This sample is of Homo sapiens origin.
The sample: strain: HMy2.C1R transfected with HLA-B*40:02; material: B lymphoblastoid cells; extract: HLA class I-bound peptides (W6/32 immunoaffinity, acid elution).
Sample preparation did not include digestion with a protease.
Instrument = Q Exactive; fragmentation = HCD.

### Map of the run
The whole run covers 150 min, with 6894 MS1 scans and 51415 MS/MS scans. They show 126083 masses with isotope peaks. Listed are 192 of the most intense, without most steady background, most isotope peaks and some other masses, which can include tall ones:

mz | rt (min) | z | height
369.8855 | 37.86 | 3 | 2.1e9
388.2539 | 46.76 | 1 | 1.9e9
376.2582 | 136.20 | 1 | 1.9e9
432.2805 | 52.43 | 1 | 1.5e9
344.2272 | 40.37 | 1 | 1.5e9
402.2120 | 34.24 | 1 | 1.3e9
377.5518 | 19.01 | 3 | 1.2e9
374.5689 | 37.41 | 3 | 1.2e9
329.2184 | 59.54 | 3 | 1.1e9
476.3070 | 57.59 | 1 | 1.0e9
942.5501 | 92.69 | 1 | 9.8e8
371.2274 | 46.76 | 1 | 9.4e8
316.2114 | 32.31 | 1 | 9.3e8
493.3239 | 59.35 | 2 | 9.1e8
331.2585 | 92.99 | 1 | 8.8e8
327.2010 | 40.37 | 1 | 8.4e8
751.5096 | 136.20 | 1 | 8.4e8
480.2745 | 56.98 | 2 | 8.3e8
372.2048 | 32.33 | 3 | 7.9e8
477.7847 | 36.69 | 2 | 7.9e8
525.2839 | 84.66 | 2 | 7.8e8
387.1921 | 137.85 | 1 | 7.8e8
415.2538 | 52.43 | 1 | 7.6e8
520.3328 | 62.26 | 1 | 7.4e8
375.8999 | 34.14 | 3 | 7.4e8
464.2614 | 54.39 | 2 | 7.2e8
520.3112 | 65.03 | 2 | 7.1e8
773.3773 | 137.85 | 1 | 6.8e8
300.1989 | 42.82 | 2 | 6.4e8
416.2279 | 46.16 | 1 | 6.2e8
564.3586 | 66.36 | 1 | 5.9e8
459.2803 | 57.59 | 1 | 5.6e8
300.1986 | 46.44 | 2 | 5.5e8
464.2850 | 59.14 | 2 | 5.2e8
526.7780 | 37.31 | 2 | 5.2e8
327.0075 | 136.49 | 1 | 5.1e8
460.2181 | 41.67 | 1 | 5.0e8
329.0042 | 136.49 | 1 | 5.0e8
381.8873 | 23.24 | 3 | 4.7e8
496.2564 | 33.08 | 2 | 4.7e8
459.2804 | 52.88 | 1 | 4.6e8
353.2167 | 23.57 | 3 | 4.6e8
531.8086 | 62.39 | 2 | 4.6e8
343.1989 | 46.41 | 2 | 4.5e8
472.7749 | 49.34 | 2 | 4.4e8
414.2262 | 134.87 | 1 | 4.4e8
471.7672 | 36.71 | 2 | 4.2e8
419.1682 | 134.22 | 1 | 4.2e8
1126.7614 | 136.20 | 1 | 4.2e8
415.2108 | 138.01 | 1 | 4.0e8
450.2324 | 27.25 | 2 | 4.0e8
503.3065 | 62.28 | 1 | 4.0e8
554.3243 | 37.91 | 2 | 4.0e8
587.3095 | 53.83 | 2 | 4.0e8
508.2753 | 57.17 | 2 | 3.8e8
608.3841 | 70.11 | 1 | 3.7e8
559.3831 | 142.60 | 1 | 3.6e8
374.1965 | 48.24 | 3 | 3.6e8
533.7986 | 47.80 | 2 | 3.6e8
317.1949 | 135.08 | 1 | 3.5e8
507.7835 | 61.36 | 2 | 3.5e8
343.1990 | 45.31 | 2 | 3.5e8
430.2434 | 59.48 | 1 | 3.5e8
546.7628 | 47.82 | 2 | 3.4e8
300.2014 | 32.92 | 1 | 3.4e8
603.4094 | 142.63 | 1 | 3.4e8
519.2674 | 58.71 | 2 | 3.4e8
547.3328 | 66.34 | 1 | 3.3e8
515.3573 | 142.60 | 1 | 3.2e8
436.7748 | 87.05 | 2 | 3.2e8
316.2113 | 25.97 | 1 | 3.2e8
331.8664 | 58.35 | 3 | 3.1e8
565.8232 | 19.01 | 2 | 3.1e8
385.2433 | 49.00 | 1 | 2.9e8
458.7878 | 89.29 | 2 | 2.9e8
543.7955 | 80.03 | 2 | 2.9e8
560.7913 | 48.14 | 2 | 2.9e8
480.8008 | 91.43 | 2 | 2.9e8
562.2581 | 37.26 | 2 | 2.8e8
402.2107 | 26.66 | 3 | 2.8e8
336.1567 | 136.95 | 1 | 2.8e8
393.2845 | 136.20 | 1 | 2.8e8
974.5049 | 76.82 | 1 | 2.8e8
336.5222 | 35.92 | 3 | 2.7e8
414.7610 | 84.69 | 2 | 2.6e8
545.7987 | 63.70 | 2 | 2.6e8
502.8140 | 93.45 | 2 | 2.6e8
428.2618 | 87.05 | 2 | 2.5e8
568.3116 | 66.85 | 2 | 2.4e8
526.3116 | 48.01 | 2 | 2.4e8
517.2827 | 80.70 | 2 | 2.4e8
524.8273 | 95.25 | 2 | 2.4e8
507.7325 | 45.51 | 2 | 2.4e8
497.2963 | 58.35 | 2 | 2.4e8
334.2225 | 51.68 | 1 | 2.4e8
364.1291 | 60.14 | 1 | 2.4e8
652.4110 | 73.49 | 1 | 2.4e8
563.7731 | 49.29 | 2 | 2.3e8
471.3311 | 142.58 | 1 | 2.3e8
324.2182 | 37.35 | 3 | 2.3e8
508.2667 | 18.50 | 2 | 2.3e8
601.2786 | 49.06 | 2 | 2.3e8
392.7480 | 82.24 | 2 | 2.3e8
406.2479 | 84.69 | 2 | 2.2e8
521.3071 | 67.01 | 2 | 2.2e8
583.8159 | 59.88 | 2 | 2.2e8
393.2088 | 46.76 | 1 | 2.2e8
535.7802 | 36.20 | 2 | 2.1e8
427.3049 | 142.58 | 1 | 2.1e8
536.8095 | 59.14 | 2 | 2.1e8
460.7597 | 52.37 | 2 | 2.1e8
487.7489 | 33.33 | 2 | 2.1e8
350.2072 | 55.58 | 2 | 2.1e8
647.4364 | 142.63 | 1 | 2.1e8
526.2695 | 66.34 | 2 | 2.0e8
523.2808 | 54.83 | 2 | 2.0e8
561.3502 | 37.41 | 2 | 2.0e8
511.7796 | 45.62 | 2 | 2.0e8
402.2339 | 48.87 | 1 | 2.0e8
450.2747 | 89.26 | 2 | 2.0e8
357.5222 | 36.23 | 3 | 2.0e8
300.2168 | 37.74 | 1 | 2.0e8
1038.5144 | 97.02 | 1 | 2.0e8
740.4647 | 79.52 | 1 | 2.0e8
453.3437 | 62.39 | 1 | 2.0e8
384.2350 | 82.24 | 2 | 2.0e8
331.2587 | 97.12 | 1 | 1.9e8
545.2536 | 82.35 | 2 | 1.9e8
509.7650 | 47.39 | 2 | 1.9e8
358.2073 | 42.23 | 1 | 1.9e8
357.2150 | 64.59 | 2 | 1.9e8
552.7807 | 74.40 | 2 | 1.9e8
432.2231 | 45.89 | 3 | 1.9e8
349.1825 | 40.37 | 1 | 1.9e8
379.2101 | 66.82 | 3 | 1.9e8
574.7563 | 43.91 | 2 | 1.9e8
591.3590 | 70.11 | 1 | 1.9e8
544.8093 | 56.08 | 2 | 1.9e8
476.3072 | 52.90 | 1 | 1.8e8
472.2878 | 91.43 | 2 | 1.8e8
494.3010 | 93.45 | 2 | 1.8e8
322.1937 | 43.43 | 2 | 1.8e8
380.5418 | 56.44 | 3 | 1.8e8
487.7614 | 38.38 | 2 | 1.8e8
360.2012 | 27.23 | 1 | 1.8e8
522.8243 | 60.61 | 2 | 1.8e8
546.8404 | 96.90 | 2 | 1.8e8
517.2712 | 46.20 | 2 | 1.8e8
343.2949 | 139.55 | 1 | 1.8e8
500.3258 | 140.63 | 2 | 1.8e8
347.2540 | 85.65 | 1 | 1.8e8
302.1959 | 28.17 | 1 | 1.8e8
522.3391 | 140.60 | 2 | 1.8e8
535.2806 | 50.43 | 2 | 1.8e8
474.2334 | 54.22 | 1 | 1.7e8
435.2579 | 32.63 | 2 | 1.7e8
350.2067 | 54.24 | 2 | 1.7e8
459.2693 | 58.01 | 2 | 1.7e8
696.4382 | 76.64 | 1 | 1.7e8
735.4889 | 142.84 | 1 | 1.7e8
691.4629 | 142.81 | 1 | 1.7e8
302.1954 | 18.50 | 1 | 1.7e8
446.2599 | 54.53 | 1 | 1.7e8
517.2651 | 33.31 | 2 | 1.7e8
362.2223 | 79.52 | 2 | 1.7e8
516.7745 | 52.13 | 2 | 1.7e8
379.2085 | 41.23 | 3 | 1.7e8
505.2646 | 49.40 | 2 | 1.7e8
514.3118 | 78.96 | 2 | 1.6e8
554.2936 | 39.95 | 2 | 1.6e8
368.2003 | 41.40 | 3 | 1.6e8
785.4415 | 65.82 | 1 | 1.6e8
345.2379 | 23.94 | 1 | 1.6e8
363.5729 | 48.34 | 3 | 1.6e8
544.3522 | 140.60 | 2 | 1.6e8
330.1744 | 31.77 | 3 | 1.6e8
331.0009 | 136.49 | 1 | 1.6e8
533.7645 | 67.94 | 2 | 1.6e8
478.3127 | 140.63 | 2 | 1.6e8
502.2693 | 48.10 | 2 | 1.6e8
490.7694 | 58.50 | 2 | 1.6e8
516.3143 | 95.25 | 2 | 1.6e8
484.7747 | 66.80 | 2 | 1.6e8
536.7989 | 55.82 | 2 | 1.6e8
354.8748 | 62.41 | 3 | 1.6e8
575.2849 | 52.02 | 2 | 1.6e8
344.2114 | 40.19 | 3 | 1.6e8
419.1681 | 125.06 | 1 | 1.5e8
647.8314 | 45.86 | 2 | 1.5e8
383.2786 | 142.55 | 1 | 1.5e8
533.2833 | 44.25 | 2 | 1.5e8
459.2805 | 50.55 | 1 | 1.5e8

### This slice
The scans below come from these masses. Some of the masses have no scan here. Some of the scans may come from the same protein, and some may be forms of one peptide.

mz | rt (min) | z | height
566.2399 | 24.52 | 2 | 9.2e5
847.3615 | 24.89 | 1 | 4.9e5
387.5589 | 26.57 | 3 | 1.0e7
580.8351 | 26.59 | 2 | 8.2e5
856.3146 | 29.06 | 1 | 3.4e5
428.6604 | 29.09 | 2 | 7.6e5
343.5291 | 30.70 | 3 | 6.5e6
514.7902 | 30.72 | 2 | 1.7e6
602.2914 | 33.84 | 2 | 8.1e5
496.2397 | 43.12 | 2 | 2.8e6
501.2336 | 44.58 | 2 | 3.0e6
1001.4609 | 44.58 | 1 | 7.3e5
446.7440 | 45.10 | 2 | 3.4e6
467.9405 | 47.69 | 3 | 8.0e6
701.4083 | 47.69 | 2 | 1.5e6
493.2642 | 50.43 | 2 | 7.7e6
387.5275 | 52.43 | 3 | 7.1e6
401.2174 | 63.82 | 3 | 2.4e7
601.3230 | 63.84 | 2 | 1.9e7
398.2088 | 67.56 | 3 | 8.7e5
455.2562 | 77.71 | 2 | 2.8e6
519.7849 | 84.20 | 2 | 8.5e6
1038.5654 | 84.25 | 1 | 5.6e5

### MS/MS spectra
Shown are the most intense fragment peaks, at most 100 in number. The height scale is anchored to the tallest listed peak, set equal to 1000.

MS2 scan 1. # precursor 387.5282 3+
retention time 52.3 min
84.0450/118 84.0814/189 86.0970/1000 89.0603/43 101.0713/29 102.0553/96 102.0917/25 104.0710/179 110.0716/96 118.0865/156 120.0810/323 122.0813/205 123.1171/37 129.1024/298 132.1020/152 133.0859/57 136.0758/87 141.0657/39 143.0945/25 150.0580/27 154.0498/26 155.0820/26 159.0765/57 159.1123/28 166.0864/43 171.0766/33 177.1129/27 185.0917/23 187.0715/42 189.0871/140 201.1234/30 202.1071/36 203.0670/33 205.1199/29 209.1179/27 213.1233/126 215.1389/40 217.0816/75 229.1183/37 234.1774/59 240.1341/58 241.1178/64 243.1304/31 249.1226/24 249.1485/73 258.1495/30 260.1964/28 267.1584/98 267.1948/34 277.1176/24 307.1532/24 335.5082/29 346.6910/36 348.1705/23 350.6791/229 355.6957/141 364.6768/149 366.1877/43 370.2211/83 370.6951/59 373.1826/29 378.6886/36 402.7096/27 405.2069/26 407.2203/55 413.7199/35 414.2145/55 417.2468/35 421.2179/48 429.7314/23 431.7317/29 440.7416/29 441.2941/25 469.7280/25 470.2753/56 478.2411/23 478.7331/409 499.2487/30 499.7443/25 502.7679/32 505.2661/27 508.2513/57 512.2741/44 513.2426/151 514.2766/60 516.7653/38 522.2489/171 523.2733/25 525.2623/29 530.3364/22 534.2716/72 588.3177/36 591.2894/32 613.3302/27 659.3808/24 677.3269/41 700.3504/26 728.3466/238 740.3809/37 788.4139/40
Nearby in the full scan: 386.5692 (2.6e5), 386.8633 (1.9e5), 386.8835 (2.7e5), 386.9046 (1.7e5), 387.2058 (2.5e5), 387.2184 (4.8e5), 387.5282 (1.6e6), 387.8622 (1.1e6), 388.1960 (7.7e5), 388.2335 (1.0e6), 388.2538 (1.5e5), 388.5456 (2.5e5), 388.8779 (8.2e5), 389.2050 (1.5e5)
Peptide: SEARFHIDSV
ID confidence: secure
Protein: Leukocyte-associated immunoglobulin-like receptor 2 (LAIR2, Q6ISS4)
Assigned peaks:
86.0970 Imm-L/I
478.7331 b8^2
120.0810 Imm-F
728.3466 b6
522.2489 b9^2
118.0865 y1
513.2426 b9-H2O^2
364.6768 b6^2
189.0871 a2
84.0450 Imm-E-H2O
110.0716 Imm-H
102.0553 Imm-E
217.0816 b2
421.2179 b7^2
512.2741 internal ARFH
591.2894 b5
205.1199 y2
700.3504 a6
469.7280 b8-H2O^2

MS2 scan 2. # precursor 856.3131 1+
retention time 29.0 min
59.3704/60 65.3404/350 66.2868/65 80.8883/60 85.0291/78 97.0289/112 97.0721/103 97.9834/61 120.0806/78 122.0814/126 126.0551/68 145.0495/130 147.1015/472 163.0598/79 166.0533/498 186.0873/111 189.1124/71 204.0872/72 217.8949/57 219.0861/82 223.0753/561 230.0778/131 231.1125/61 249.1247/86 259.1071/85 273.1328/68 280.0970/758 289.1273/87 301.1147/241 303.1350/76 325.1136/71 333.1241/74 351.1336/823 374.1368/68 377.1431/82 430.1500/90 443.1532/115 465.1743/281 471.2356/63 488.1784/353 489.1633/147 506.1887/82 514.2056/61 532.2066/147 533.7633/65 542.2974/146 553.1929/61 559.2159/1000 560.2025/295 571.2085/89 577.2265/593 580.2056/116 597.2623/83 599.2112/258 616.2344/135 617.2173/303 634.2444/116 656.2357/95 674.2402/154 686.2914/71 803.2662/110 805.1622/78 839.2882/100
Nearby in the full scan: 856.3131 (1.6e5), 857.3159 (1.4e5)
Peptide: EFDNAGGM[Oxidation]
ID confidence: secure
Protein: Serine/threonine-protein phosphatase PP1-beta catalytic subunit (PPP1CB, P62140)
Assigned peaks:
559.2159 b5-H2O
351.1336 y4
280.0970 y3
577.2265 b5
223.0753 y2
166.0533 y1
488.1784 b4-H2O
617.2173 b6-NH3
560.2025 b5-NH3
465.1743 y5
301.1147 internal DNA
674.2402 b7-NH3
489.1633 b4-NH3
616.2344 b6-H2O
230.0778 internal DN
580.2056 y6
634.2444 b6
186.0873 internal NA
839.2882 p-NH3
249.1247 a2
377.1431 internal FDN
506.1887 b4
120.0806 Imm-F
333.1241 y4-H2O

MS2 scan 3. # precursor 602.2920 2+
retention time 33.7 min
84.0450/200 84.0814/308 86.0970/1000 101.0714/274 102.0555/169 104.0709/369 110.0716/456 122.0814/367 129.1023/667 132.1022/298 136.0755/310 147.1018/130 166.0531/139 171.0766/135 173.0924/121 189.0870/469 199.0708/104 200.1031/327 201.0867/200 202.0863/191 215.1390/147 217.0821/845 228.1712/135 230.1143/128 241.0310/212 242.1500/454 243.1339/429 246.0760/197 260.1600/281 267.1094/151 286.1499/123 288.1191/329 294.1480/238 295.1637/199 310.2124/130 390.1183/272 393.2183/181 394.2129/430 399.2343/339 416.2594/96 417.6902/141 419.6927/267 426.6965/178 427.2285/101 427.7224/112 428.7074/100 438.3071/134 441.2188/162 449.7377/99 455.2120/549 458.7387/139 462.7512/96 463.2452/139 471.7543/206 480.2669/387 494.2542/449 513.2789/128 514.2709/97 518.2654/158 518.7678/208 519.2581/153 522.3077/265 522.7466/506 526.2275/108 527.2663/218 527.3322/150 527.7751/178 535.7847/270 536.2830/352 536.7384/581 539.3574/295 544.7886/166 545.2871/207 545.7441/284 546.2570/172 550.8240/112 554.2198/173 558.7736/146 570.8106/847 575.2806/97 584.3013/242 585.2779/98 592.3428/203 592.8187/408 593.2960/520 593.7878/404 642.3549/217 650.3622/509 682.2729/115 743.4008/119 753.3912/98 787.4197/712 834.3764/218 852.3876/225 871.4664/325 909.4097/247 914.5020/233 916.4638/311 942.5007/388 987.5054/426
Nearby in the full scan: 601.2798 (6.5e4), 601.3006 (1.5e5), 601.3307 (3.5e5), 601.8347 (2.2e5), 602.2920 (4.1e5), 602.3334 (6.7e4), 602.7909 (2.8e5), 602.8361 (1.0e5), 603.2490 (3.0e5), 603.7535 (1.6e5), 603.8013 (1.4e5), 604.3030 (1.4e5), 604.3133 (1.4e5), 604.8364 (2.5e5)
Peptide: SEAEHQRAYL
ID confidence: secure
Protein: HLA class I histocompatibility antigen, alpha chain E (HLA-E, P13747)
Assigned peaks:
86.0970 Imm-L/I
217.0821 b2
787.4197 y6
536.7384 b9^2
455.2120 b8^2
650.3622 y5
189.0870 a2
110.0716 Imm-H
494.2542 y8^2
394.2129 y6^2
987.5054 y8
288.1191 b3
916.4638 y7
136.0755 Imm-Y
132.1022 y1
101.0714 Imm-Q
419.6927 b7^2
522.3077 y4
909.4097 b8
84.0450 Imm-E-H2O
295.1637 y2
554.2198 b5
102.0555 Imm-E
558.7736 y9^2
458.7387 y7^2
682.2729 b6
526.2275 a5
199.0708 b2-H2O
449.7377 y7-H2O^2

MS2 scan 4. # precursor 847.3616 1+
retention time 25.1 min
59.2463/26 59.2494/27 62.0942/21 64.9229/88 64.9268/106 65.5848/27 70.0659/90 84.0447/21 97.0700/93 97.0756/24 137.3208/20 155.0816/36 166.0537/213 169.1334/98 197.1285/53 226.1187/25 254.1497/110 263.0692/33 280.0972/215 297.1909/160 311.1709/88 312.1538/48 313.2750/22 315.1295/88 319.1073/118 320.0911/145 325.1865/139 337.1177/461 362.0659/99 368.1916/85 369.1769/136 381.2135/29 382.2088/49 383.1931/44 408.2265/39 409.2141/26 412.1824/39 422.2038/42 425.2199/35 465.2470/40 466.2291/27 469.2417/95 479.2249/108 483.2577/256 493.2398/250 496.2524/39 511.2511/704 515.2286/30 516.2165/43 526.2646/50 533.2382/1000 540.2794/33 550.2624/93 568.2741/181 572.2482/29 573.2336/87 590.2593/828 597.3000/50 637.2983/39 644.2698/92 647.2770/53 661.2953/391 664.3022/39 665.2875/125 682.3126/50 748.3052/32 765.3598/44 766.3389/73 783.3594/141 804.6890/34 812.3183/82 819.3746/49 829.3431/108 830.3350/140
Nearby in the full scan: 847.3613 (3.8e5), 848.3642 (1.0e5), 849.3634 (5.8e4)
Peptide: GEAGPVGNM[Oxidation]
ID confidence: secure
Protein: General transcription factor 3C polypeptide 2 (GTF3C2, Q8WUA4)
Assigned peaks:
533.2382 y5
590.2593 y6
511.2511 b6
337.1177 y3
661.2953 y7
483.2577 a6
493.2398 b6-H2O
280.0972 y2
166.0537 y1
568.2741 b7
783.3594 p-CH4SO
830.3350 p-NH3
325.1865 internal AGPV
665.2875 b8-NH3
319.1073 y3-H2O
254.1497 internal GPV
829.3431 p-H2O
169.1334 internal PV-CO
469.2417 y5-CH4SO
550.2624 b7-H2O
644.2698 y7-NH3
70.0659 Imm-P
315.1295 b4
311.1709 internal GPVG
573.2336 y6-NH3
368.1916 internal PVGN
197.1285 internal PV
597.3000 y7-CH4SO
682.3126 b8
526.2646 y6-CH4SO
516.2165 y5-NH3
664.3022 b8-H2O
412.1824 b5
155.0816 internal GP
540.2794 a7
226.1187 internal AGP
84.0447 Imm-E-H2O

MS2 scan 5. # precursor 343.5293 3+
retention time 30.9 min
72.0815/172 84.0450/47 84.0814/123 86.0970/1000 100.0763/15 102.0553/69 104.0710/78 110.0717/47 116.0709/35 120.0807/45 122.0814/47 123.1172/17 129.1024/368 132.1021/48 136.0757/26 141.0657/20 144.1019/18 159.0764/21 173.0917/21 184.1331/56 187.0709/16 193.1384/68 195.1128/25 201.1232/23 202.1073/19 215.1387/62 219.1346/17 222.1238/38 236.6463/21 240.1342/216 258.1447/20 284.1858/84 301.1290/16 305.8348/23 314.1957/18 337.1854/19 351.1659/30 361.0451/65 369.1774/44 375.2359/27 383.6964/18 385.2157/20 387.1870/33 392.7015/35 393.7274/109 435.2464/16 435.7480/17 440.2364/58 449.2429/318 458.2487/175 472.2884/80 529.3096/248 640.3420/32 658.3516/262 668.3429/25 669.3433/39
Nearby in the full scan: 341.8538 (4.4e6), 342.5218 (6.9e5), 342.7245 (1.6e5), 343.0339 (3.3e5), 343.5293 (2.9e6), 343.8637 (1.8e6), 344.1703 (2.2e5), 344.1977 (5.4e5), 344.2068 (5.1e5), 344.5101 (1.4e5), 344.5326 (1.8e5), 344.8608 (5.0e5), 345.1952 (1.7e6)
Peptide: LEKEGPRSL
ID confidence: secure
Protein: Solute carrier family 25 member 36 (SLC25A36, Q96CQ1)
Assigned peaks:
86.0970 Imm-L/I
449.2429 b8^2
658.3516 y6
529.3096 y5
240.1342 internal EK-H2O
458.2487 y8^2
84.0814 Imm-K-NH3
393.7274 y7^2
472.2884 y4
102.0553 Imm-E
215.1387 a2
440.2364 b8-H2O^2
132.1021 y1
84.0450 Imm-E-H2O
369.1774 internal EKE-H2O
387.1870 internal EKE
640.3420 y6-H2O
375.2359 y3
201.1232 y2-H2O
305.8348 y8^3
236.6463 y4^2
159.0764 internal EG-CO
258.1447 internal EK
385.2157 y7-NH3^2
219.1346 y2
187.0709 internal EG

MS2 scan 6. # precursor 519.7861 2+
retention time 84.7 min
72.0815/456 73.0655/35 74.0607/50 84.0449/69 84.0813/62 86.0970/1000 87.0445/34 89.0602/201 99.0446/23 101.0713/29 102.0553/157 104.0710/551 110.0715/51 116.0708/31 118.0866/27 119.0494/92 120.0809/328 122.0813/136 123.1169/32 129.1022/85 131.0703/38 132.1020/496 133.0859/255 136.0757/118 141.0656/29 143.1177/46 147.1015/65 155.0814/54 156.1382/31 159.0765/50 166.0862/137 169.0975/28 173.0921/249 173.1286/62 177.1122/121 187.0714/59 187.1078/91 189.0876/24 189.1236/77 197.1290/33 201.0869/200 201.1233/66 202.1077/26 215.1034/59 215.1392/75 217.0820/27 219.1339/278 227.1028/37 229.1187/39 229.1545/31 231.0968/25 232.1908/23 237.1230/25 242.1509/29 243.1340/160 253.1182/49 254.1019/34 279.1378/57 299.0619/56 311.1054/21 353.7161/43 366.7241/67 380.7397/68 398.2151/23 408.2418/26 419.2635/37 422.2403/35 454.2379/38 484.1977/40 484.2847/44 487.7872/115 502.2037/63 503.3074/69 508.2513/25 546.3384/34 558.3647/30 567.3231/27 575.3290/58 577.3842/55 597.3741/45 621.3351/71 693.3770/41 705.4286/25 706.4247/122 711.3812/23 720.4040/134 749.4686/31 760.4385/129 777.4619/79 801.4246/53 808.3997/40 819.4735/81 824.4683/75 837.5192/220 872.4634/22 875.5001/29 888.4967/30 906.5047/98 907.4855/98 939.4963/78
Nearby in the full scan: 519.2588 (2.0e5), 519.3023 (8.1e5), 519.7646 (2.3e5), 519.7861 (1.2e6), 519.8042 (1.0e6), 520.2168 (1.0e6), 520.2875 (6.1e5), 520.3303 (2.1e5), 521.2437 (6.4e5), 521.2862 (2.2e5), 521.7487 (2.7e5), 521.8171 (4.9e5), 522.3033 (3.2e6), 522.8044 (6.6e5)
Peptide: VDLRIYM[Oxidation]L
ID confidence: secure
Protein: Neutral amino acid uniporter 4 (SLC36A4, Q6YBV0)
Assigned peaks:
86.0970 Imm-L/I
132.1020 y1
72.0815 Imm-V
760.4385 b6
136.0757 Imm-Y
487.7872 p-CH4SO^2
907.4855 b7
187.1078 a2
939.4963 y7
215.1392 y2-CH4SO
824.4683 y6
215.1034 b2
279.1378 y2
597.3741 b5
484.2847 b4
454.2379 b7^2
546.3384 internal LRIY
875.5001 y7-CH4SO
711.3812 y5

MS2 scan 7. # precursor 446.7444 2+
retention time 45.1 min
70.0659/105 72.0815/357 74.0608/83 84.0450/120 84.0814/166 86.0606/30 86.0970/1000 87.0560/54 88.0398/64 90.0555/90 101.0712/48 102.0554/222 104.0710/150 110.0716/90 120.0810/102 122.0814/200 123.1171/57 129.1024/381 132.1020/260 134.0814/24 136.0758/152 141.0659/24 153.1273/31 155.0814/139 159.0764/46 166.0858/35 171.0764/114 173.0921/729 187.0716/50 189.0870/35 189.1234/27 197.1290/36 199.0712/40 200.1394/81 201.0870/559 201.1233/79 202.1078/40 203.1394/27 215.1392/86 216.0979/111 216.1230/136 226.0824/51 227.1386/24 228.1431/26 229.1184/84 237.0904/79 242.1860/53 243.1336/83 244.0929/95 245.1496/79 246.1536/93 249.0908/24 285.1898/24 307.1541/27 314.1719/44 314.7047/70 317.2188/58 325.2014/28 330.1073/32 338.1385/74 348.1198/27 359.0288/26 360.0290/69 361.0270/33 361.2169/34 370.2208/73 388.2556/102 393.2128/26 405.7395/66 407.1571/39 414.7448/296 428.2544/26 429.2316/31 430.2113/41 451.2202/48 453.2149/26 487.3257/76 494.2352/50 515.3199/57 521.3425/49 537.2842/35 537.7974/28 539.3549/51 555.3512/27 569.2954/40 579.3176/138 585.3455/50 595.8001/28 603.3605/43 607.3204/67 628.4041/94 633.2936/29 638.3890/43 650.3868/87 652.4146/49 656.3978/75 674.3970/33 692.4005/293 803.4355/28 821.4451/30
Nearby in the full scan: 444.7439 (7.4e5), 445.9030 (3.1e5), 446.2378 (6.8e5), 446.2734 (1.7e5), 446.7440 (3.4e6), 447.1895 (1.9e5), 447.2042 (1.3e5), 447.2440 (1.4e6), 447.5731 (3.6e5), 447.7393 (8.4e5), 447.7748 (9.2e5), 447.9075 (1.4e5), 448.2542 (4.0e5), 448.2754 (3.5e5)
Peptide: AEIKLTM[Oxidation]A
ID confidence: secure
Protein: Signal recognition particle subunit SRP72 (SRP72, O76094)
Assigned peaks:
86.0970 Imm-L/I
173.0921 a2
201.0870 b2
414.7448 p-CH4SO^2
692.4005 y6
102.0554 Imm-E
84.0814 Imm-K-NH3
579.3176 y5
84.0450 Imm-E-H2O
628.4041 a6
90.0555 y1
74.0608 Imm-T
237.0904 y2
656.3978 b6
338.1385 y3
515.3199 y5-CH4SO
451.2202 y4
314.1719 b3
638.3890 b6-H2O
674.3970 y6-H2O
821.4451 y7
803.4355 b7
555.3512 b5
393.2128 b7-H2O^2

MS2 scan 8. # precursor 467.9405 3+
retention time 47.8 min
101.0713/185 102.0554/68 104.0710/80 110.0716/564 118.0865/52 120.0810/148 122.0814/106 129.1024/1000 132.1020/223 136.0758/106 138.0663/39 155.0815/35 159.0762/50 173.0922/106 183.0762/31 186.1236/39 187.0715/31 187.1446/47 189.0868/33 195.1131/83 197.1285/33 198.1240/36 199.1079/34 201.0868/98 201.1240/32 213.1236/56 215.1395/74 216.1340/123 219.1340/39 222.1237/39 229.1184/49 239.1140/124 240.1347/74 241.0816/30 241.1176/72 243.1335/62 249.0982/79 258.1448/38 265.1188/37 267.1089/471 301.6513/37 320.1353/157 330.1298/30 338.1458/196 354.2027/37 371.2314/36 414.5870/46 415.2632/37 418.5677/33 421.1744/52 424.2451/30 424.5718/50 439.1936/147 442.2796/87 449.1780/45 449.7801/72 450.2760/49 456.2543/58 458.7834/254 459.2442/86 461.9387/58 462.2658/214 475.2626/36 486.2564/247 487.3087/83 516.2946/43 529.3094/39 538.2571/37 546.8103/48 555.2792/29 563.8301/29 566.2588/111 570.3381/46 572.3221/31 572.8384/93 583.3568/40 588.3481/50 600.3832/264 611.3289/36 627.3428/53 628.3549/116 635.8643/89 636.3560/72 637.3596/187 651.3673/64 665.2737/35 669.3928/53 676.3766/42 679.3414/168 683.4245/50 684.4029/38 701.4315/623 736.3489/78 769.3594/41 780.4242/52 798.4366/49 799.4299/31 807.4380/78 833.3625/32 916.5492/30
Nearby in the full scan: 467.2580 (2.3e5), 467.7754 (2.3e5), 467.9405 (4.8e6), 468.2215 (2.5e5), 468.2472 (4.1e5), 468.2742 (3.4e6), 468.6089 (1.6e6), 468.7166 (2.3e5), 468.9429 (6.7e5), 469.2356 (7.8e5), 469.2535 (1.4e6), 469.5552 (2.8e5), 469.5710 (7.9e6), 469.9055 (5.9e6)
Peptide: KELDSKTIRAQL
ID confidence: secure
Protein: Double-strand-break repair protein rad21 homolog (RAD21, O60216)
Assigned peaks:
701.4315 y6
600.3832 y5
458.7834 y8^2
486.2564 b4
132.1020 y1
462.2658 p-NH3^3
637.3596 y11^2
101.0713 Imm-Q
628.3549 y11-H2O^2
572.8384 y10^2
635.8643 b11^2
442.2796 internal TIRA
240.1347 b2-H2O
449.7801 y8-H2O^2
241.1176 b2-NH3
102.0554 Imm-E
243.1335 y2-NH3
461.9387 p-H2O^3
627.3428 b11-NH3^2
683.4245 y6-H2O
516.2946 y9^2
583.3568 y5-NH3
258.1448 b2
684.4029 y6-NH3
415.2632 y7^2
354.2027 b3-NH3
371.2314 b3
563.8301 y10-H2O^2
555.2792 b5-H2O

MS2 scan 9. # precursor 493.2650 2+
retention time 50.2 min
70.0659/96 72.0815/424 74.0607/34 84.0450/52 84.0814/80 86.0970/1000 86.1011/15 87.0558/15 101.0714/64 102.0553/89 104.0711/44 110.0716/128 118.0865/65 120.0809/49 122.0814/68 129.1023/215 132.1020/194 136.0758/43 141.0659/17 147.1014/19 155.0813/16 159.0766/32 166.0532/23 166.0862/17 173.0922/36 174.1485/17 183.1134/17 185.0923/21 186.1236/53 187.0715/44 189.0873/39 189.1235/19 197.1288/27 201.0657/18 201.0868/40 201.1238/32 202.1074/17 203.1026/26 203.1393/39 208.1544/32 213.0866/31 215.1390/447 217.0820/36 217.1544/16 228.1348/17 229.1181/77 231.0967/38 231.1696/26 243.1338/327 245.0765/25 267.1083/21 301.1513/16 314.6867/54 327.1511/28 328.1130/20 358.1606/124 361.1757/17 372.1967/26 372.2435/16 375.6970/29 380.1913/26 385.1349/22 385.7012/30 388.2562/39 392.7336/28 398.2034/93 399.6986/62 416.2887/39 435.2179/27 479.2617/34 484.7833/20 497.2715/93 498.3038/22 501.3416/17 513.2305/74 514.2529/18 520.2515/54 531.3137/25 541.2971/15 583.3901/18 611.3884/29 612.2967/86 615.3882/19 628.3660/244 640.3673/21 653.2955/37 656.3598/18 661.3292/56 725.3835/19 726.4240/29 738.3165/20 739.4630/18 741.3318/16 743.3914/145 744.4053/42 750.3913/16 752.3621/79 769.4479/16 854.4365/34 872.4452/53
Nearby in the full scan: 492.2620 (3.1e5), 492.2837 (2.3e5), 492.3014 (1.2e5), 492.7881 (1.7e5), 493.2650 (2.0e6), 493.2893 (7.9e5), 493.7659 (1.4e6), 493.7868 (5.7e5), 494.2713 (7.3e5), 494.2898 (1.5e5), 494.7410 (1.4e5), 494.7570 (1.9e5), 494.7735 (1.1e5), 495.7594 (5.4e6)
Peptide: LEDPDGKVL
ID confidence: secure
Protein: Transmembrane emp24 domain-containing protein 7 (TMED7, Q9Y3B3)
Assigned peaks:
86.0970 Imm-L/I
215.1390 a2
72.0815 Imm-V
243.1338 b2
628.3660 y6
132.1020 y1
743.3914 y7
358.1606 b3
70.0659 Imm-P
398.2034 internal PDGK
497.2715 internal PDGKV
102.0553 Imm-E
84.0814 Imm-K-NH3
314.6867 y6^2
872.4452 y8
186.1236 internal GK
84.0450 Imm-E-H2O
416.2887 y4
217.0820 internal ED-CO
213.0866 internal DP
372.1967 y7^2
231.1696 y2
245.0765 internal ED
531.3137 y5
385.1349 internal DPDG
185.0923 internal DP-CO
328.1130 internal DPD
725.3835 y7-H2O
301.1513 internal DGK

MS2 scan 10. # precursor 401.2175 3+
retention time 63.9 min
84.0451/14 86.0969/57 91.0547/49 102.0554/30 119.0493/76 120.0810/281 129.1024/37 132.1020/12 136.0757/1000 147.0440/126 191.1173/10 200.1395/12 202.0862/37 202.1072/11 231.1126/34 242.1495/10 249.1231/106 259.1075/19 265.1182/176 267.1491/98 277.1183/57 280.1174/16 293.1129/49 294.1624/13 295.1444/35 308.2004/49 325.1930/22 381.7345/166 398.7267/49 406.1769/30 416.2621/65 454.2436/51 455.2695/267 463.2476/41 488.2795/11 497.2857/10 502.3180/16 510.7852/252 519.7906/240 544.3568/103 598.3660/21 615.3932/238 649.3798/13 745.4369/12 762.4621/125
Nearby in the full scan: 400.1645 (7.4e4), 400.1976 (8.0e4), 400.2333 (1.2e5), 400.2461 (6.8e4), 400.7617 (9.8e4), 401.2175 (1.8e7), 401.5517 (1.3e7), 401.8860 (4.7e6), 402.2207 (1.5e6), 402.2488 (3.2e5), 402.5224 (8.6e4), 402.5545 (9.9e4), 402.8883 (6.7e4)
Peptide: YEFFAKRQL
ID confidence: secure
Protein: Serine/threonine-protein phosphatase PP1-beta catalytic subunit (PPP1CB, P62140) (or a close relative)
Assigned peaks:
136.0757 Imm-Y
120.0810 Imm-F
455.2695 y7^2
510.7852 y8-H2O^2
519.7906 y8^2
615.3932 y5
265.1182 a2
381.7345 y6^2
762.4621 y6
249.1231 internal EF-CO
544.3568 y4
267.1491 internal FF-CO
416.2621 y3
277.1183 internal EF
86.0969 Imm-L/I
308.2004 y5^2
293.1129 b2
295.1444 internal FF
102.0554 Imm-E
598.3660 y5-NH3
259.1075 internal EF-H2O
84.0451 Imm-E-H2O
132.1020 y1
200.1395 internal AK
745.4369 y6-NH3
242.1495 y2-H2O

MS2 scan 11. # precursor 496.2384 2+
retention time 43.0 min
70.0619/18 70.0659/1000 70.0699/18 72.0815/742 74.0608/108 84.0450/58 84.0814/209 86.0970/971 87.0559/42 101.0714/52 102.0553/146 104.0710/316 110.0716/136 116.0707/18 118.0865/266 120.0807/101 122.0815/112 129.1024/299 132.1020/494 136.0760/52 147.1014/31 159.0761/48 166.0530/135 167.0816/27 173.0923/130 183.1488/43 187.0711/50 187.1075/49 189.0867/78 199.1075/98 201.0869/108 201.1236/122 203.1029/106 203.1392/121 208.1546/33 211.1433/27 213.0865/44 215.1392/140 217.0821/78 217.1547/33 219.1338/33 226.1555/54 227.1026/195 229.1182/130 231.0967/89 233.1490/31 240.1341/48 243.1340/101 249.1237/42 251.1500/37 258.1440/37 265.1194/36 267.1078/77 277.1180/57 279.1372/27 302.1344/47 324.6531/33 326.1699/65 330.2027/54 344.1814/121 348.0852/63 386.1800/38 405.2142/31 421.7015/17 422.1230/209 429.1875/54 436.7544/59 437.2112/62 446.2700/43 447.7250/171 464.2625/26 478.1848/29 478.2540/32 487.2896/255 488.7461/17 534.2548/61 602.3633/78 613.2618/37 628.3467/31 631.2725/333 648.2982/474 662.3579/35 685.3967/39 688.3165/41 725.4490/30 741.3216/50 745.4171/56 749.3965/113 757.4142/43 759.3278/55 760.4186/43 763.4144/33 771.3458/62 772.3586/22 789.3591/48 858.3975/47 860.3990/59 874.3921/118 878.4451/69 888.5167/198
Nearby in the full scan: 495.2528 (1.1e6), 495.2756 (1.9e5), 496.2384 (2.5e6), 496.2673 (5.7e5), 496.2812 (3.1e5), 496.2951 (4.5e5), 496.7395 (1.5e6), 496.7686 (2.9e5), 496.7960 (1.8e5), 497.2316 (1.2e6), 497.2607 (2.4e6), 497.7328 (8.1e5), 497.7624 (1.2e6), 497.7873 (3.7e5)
Peptide: KEFENPEV
ID confidence: probable
Protein: Double-strand-break repair protein rad21 homolog (RAD21, O60216)
Assigned peaks:
70.0659 Imm-P
72.0815 Imm-V
648.2982 b5
631.2725 b5-NH3
118.0865 y1
84.0814 Imm-K-NH3
102.0553 Imm-E
229.1182 y2-H2O
344.1814 y3
874.3921 b7
120.0807 Imm-F
326.1699 y3-H2O
534.2548 b4
84.0450 Imm-E-H2O
429.1875 b7-NH3^2
240.1341 b2-H2O
87.0559 Imm-N
258.1440 b2
324.6531 b5^2
405.2142 b3
Probably co-isolated: IEM[Oxidation]GVRTGL (2+), giving y1 132.1020, b2 243.1340, y4 446.2700, y6 602.3633, y7 749.3965, y8 878.4451

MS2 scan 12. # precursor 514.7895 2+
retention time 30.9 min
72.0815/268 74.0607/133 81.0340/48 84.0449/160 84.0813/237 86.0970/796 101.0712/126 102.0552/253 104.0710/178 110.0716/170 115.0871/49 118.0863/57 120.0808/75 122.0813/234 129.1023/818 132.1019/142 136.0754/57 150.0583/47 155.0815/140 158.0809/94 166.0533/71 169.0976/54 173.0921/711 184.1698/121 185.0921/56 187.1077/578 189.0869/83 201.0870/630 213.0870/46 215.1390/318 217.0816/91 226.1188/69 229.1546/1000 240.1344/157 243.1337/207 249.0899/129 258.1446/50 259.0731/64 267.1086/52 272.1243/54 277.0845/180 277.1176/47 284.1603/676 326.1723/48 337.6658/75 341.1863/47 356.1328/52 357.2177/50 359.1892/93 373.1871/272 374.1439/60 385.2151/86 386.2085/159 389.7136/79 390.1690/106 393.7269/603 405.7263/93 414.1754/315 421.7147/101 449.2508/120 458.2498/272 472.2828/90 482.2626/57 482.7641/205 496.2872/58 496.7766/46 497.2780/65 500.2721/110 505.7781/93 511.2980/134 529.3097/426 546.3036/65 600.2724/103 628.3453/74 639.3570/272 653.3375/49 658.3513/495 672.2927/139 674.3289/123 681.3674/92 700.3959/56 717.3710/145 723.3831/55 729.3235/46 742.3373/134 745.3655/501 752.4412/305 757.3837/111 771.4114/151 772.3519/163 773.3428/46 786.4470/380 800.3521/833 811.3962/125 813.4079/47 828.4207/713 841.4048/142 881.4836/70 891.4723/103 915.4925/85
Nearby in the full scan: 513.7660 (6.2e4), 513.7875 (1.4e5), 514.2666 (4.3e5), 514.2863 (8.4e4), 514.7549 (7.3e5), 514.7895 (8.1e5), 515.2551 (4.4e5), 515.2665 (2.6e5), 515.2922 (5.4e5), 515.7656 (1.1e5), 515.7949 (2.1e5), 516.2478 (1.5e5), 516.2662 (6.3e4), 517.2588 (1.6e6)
Same neutral mass as scan 5, in a different charge state and at about the same time. Shared peaks include scan 5's y1, y4, y5, y6, y7^2 and y8^2.
Peptide: LEKEGPRSL
ID confidence: secure
Protein: Solute carrier family 25 member 36 (SLC25A36, Q96CQ1)
Assigned peaks:
86.0970 Imm-L/I
393.7269 y7^2
658.3513 y6
529.3097 y5
786.4470 y7
215.1390 a2
458.2498 y8^2
102.0552 Imm-E
84.0813 Imm-K-NH3
243.1337 b2
84.0449 Imm-E-H2O
132.1019 y1
511.2980 y5-H2O
500.2721 b4
405.7263 b7^2
472.2828 y4
385.2151 y7-NH3^2
915.4925 y8
482.2626 b4-H2O

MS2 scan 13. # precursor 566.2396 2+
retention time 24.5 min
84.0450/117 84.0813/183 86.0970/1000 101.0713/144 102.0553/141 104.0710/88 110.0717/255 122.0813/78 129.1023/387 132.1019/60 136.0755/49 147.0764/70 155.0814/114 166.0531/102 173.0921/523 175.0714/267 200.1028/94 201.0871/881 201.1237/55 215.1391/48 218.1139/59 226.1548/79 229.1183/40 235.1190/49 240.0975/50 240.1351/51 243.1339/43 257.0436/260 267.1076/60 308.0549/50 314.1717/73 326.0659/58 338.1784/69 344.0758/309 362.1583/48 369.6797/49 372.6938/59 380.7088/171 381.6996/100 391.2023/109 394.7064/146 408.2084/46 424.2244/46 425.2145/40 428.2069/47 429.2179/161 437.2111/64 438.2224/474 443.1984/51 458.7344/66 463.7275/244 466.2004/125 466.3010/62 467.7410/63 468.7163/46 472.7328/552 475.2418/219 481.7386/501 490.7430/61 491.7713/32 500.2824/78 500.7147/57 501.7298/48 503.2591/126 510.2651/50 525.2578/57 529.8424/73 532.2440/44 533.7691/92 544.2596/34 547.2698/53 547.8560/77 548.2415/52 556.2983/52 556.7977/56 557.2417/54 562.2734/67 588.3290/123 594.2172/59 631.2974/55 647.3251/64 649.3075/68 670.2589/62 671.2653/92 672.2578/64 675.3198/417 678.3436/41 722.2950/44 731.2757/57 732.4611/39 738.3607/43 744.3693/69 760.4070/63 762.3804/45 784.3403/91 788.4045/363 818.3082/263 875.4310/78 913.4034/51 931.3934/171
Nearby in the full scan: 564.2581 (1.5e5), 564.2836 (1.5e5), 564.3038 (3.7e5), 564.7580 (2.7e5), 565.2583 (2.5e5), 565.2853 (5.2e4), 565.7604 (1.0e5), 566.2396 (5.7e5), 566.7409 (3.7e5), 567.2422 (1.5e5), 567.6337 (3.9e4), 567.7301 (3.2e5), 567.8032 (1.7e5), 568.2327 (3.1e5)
Peptide: no confident match

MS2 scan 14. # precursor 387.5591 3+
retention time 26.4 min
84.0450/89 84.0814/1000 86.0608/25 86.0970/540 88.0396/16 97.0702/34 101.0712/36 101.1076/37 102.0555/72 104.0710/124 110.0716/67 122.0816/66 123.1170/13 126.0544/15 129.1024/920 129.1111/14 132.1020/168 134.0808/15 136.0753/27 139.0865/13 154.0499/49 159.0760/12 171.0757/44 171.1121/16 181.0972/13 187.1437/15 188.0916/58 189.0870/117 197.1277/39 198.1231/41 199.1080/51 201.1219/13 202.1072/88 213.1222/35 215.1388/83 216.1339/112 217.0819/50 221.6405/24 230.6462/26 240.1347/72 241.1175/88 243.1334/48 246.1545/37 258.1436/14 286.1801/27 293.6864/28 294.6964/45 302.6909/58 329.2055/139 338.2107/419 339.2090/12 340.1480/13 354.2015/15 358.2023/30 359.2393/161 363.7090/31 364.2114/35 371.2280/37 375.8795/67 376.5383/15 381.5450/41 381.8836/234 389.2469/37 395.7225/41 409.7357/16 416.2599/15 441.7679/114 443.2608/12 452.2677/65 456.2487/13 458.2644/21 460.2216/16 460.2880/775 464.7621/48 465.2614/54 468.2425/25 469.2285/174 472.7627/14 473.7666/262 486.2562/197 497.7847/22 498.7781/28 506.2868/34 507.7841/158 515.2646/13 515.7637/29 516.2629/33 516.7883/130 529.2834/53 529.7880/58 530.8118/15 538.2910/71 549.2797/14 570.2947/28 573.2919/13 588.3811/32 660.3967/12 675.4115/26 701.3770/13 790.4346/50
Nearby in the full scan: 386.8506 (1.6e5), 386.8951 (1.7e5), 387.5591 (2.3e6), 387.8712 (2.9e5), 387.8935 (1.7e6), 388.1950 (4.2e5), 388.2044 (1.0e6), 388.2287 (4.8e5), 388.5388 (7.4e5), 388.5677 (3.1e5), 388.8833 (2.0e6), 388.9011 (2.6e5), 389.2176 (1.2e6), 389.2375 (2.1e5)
Against scan 8, the neutral mass is about 241.14 Da lighter. The peaks in common include that scan's b2, b3 and b4. Moved by the same mass, divided by the ion's charge: that scan's y5 to 359.2393 (y3 here), y6 to 460.2880 (y4 here), y7^2 to 294.6964 (y5^2 here), y8^2 to 338.2107 (y6^2 here), y9^2 to 395.7225 (y7^2 here).
Peptide: KELDSKTIRA
ID confidence: secure
Protein: Double-strand-break repair protein rad21 homolog (RAD21, O60216)
Assigned peaks:
84.0814 Imm-K-NH3
460.2880 y4
86.0970 Imm-L/I
338.2107 y6^2
381.8836 p-NH3^3
486.2562 b4
469.2285 b4-NH3
359.2393 y3
507.7841 y9-H2O^2
329.2055 y6-H2O^2
516.7883 y9^2
216.1339 internal SK
84.0450 Imm-E-H2O
241.1175 b2-NH3
215.1388 internal TI
102.0555 Imm-E
240.1347 b2-H2O
452.2677 y8^2
790.4346 y7
243.1334 internal EL
294.6964 y5^2
395.7225 y7^2
198.1231 internal SK-H2O
197.1277 internal TI-H2O
371.2280 b3
246.1545 y2
101.1076 a1
588.3811 y5
286.1801 y5-NH3^2
675.4115 y6
230.6462 y4^2
468.2425 b4-H2O
221.6405 y4-H2O^2
458.2644 b8^2
88.0396 Imm-D
354.2015 b3-NH3
187.1437 internal TI-CO
258.1436 b2
573.2919 b5
701.3770 b6
443.2608 y4-NH3

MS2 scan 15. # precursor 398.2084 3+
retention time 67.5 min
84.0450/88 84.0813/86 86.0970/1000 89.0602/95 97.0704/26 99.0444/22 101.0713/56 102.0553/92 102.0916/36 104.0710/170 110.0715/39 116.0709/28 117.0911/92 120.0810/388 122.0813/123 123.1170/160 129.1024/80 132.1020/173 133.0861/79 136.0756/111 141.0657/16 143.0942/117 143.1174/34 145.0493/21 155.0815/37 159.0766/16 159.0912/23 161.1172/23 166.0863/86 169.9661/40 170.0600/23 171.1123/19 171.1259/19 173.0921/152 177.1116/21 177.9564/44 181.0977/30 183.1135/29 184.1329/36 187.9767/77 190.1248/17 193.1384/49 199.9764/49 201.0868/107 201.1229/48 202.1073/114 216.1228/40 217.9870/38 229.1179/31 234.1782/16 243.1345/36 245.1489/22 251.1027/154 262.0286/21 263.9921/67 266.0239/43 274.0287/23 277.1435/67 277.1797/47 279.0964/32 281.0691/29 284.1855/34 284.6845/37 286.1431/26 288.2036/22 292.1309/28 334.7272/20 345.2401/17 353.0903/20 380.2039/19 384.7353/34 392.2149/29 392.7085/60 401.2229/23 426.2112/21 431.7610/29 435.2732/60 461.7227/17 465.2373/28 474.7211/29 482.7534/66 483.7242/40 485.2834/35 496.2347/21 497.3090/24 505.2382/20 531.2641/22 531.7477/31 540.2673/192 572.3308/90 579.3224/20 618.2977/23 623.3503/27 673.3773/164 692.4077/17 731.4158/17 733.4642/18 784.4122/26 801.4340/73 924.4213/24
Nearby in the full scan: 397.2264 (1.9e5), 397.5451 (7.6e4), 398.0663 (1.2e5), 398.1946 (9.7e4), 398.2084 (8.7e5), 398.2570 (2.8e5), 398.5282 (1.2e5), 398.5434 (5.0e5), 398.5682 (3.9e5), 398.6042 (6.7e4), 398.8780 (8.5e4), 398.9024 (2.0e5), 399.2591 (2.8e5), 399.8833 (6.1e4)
Peptide: IDYQTHFRL
ID confidence: secure
Protein: Transmembrane emp24 domain-containing protein 7 (TMED7, Q9Y3B3)
Assigned peaks:
86.0970 Imm-L/I
120.0810 Imm-F
540.2673 y8^2
132.1020 y1
673.3773 y5
251.1027 internal DY-CO
136.0756 Imm-Y
572.3308 y4
84.0450 Imm-Q-NH3
801.4340 y6
482.7534 y7^2
392.7085 y6-NH3^2
435.2732 y3
101.0713 Imm-Q
201.1229 a2
110.0715 Imm-H
279.0964 internal DY
531.7477 y8-NH3^2
229.1179 b2
392.2149 y6-H2O^2
292.1309 internal YQ
784.4122 y6-NH3
401.2229 y6^2
288.2036 y2
531.2641 b8^2

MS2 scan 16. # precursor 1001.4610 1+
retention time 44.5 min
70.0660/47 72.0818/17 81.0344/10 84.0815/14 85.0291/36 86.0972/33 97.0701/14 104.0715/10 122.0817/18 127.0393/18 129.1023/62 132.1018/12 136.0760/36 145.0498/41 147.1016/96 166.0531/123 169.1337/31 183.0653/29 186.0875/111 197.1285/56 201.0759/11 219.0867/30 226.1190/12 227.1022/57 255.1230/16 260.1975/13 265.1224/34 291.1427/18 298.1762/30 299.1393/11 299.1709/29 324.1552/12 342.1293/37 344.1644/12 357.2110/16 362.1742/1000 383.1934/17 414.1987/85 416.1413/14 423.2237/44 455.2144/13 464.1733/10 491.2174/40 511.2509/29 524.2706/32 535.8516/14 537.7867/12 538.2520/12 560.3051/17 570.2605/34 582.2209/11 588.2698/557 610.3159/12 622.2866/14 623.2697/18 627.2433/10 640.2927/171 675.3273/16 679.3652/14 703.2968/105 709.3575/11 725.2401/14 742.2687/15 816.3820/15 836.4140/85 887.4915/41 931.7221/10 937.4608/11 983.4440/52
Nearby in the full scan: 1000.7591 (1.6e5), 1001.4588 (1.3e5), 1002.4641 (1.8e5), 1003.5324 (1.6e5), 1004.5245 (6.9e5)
Peptide: GQIDPEPVM[Oxidation]
ID confidence: secure
Protein: Double-strand-break repair protein rad21 homolog (RAD21, O60216)
Assigned peaks:
362.1742 y3
588.2698 y5
640.2927 b6
166.0531 y1
186.0875 b2
703.2968 y6
836.4140 b8
414.1987 b4
227.1022 internal PE
197.1285 internal PV
983.4440 p-H2O
70.0660 Imm-P
423.2237 internal PEPV
491.2174 y4
342.1293 internal DPE
265.1224 y2
570.2605 y5-H2O
86.0972 Imm-L/I
524.2706 y5-CH4SO
169.1337 internal PV-CO
298.1762 y3-CH4SO
299.1709 b3
511.2509 b5
623.2697 b6-NH3
72.0818 Imm-V
816.3820 y7
622.2866 b6-H2O
455.2144 internal IDPE
344.1644 y3-H2O
324.1552 internal PEP
937.4608 p-CH4SO

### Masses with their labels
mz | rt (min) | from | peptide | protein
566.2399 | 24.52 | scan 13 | unassigned | -
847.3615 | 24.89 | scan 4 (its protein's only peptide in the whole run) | GEAGPVGNM[Oxidation] | GTF3C2 (rests on one peptide)
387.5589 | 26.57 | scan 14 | KELDSKTIRA | RAD21
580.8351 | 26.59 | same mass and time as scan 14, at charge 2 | KELDSKTIRA | RAD21
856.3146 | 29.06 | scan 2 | EFDNAGGM[Oxidation] | PPP1CB
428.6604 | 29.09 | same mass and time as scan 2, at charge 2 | EFDNAGGM[Oxidation] | PPP1CB
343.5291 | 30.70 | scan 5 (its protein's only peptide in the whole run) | LEKEGPRSL | SLC25A36 (rests on one peptide)
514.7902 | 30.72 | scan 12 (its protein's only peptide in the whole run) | LEKEGPRSL | SLC25A36 (rests on one peptide)
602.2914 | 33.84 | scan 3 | SEAEHQRAYL | HLA-E
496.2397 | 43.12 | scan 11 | KEFENPEV | RAD21
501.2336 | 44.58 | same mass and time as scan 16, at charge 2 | GQIDPEPVM[Oxidation] | RAD21
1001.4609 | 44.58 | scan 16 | GQIDPEPVM[Oxidation] | RAD21
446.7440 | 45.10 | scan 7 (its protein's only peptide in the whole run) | AEIKLTM[Oxidation]A | SRP72 (rests on one peptide)
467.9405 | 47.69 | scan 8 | KELDSKTIRAQL | RAD21
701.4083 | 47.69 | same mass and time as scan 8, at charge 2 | KELDSKTIRAQL | RAD21
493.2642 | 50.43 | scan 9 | LEDPDGKVL | TMED7
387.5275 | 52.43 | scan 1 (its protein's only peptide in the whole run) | SEARFHIDSV | LAIR2 (rests on one peptide)
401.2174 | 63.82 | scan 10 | YEFFAKRQL | PPP1CB (or a close relative)
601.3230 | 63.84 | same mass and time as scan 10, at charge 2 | YEFFAKRQL | PPP1CB (or a close relative)
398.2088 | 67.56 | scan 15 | IDYQTHFRL | TMED7
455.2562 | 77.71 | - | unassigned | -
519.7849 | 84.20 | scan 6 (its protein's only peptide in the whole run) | VDLRIYM[Oxidation]L | SLC36A4 (rests on one peptide)
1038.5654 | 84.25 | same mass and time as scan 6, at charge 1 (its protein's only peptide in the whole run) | VDLRIYM[Oxidation]L | SLC36A4 (rests on one peptide)

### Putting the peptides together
- Scans 2 and 10: 2 peptides of Serine/threonine-protein phosphatase PP1-beta catalytic subunit (PPP1CB, P62140). These scans cover residues 254-262 and 274-281 of its 327 residues. 1 of the peptides could also come from a close relative.
- Scans 8, 11, 14 and 16: 4 peptides of Double-strand-break repair protein rad21 homolog (RAD21, O60216). These scans cover residues 330-341, 418-425 and 481-489 of its 631 residues.
- Scans 9 and 15: 2 peptides of Transmembrane emp24 domain-containing protein 7 (TMED7, Q9Y3B3). These scans cover residues 77-85 and 162-170 of its 224 residues.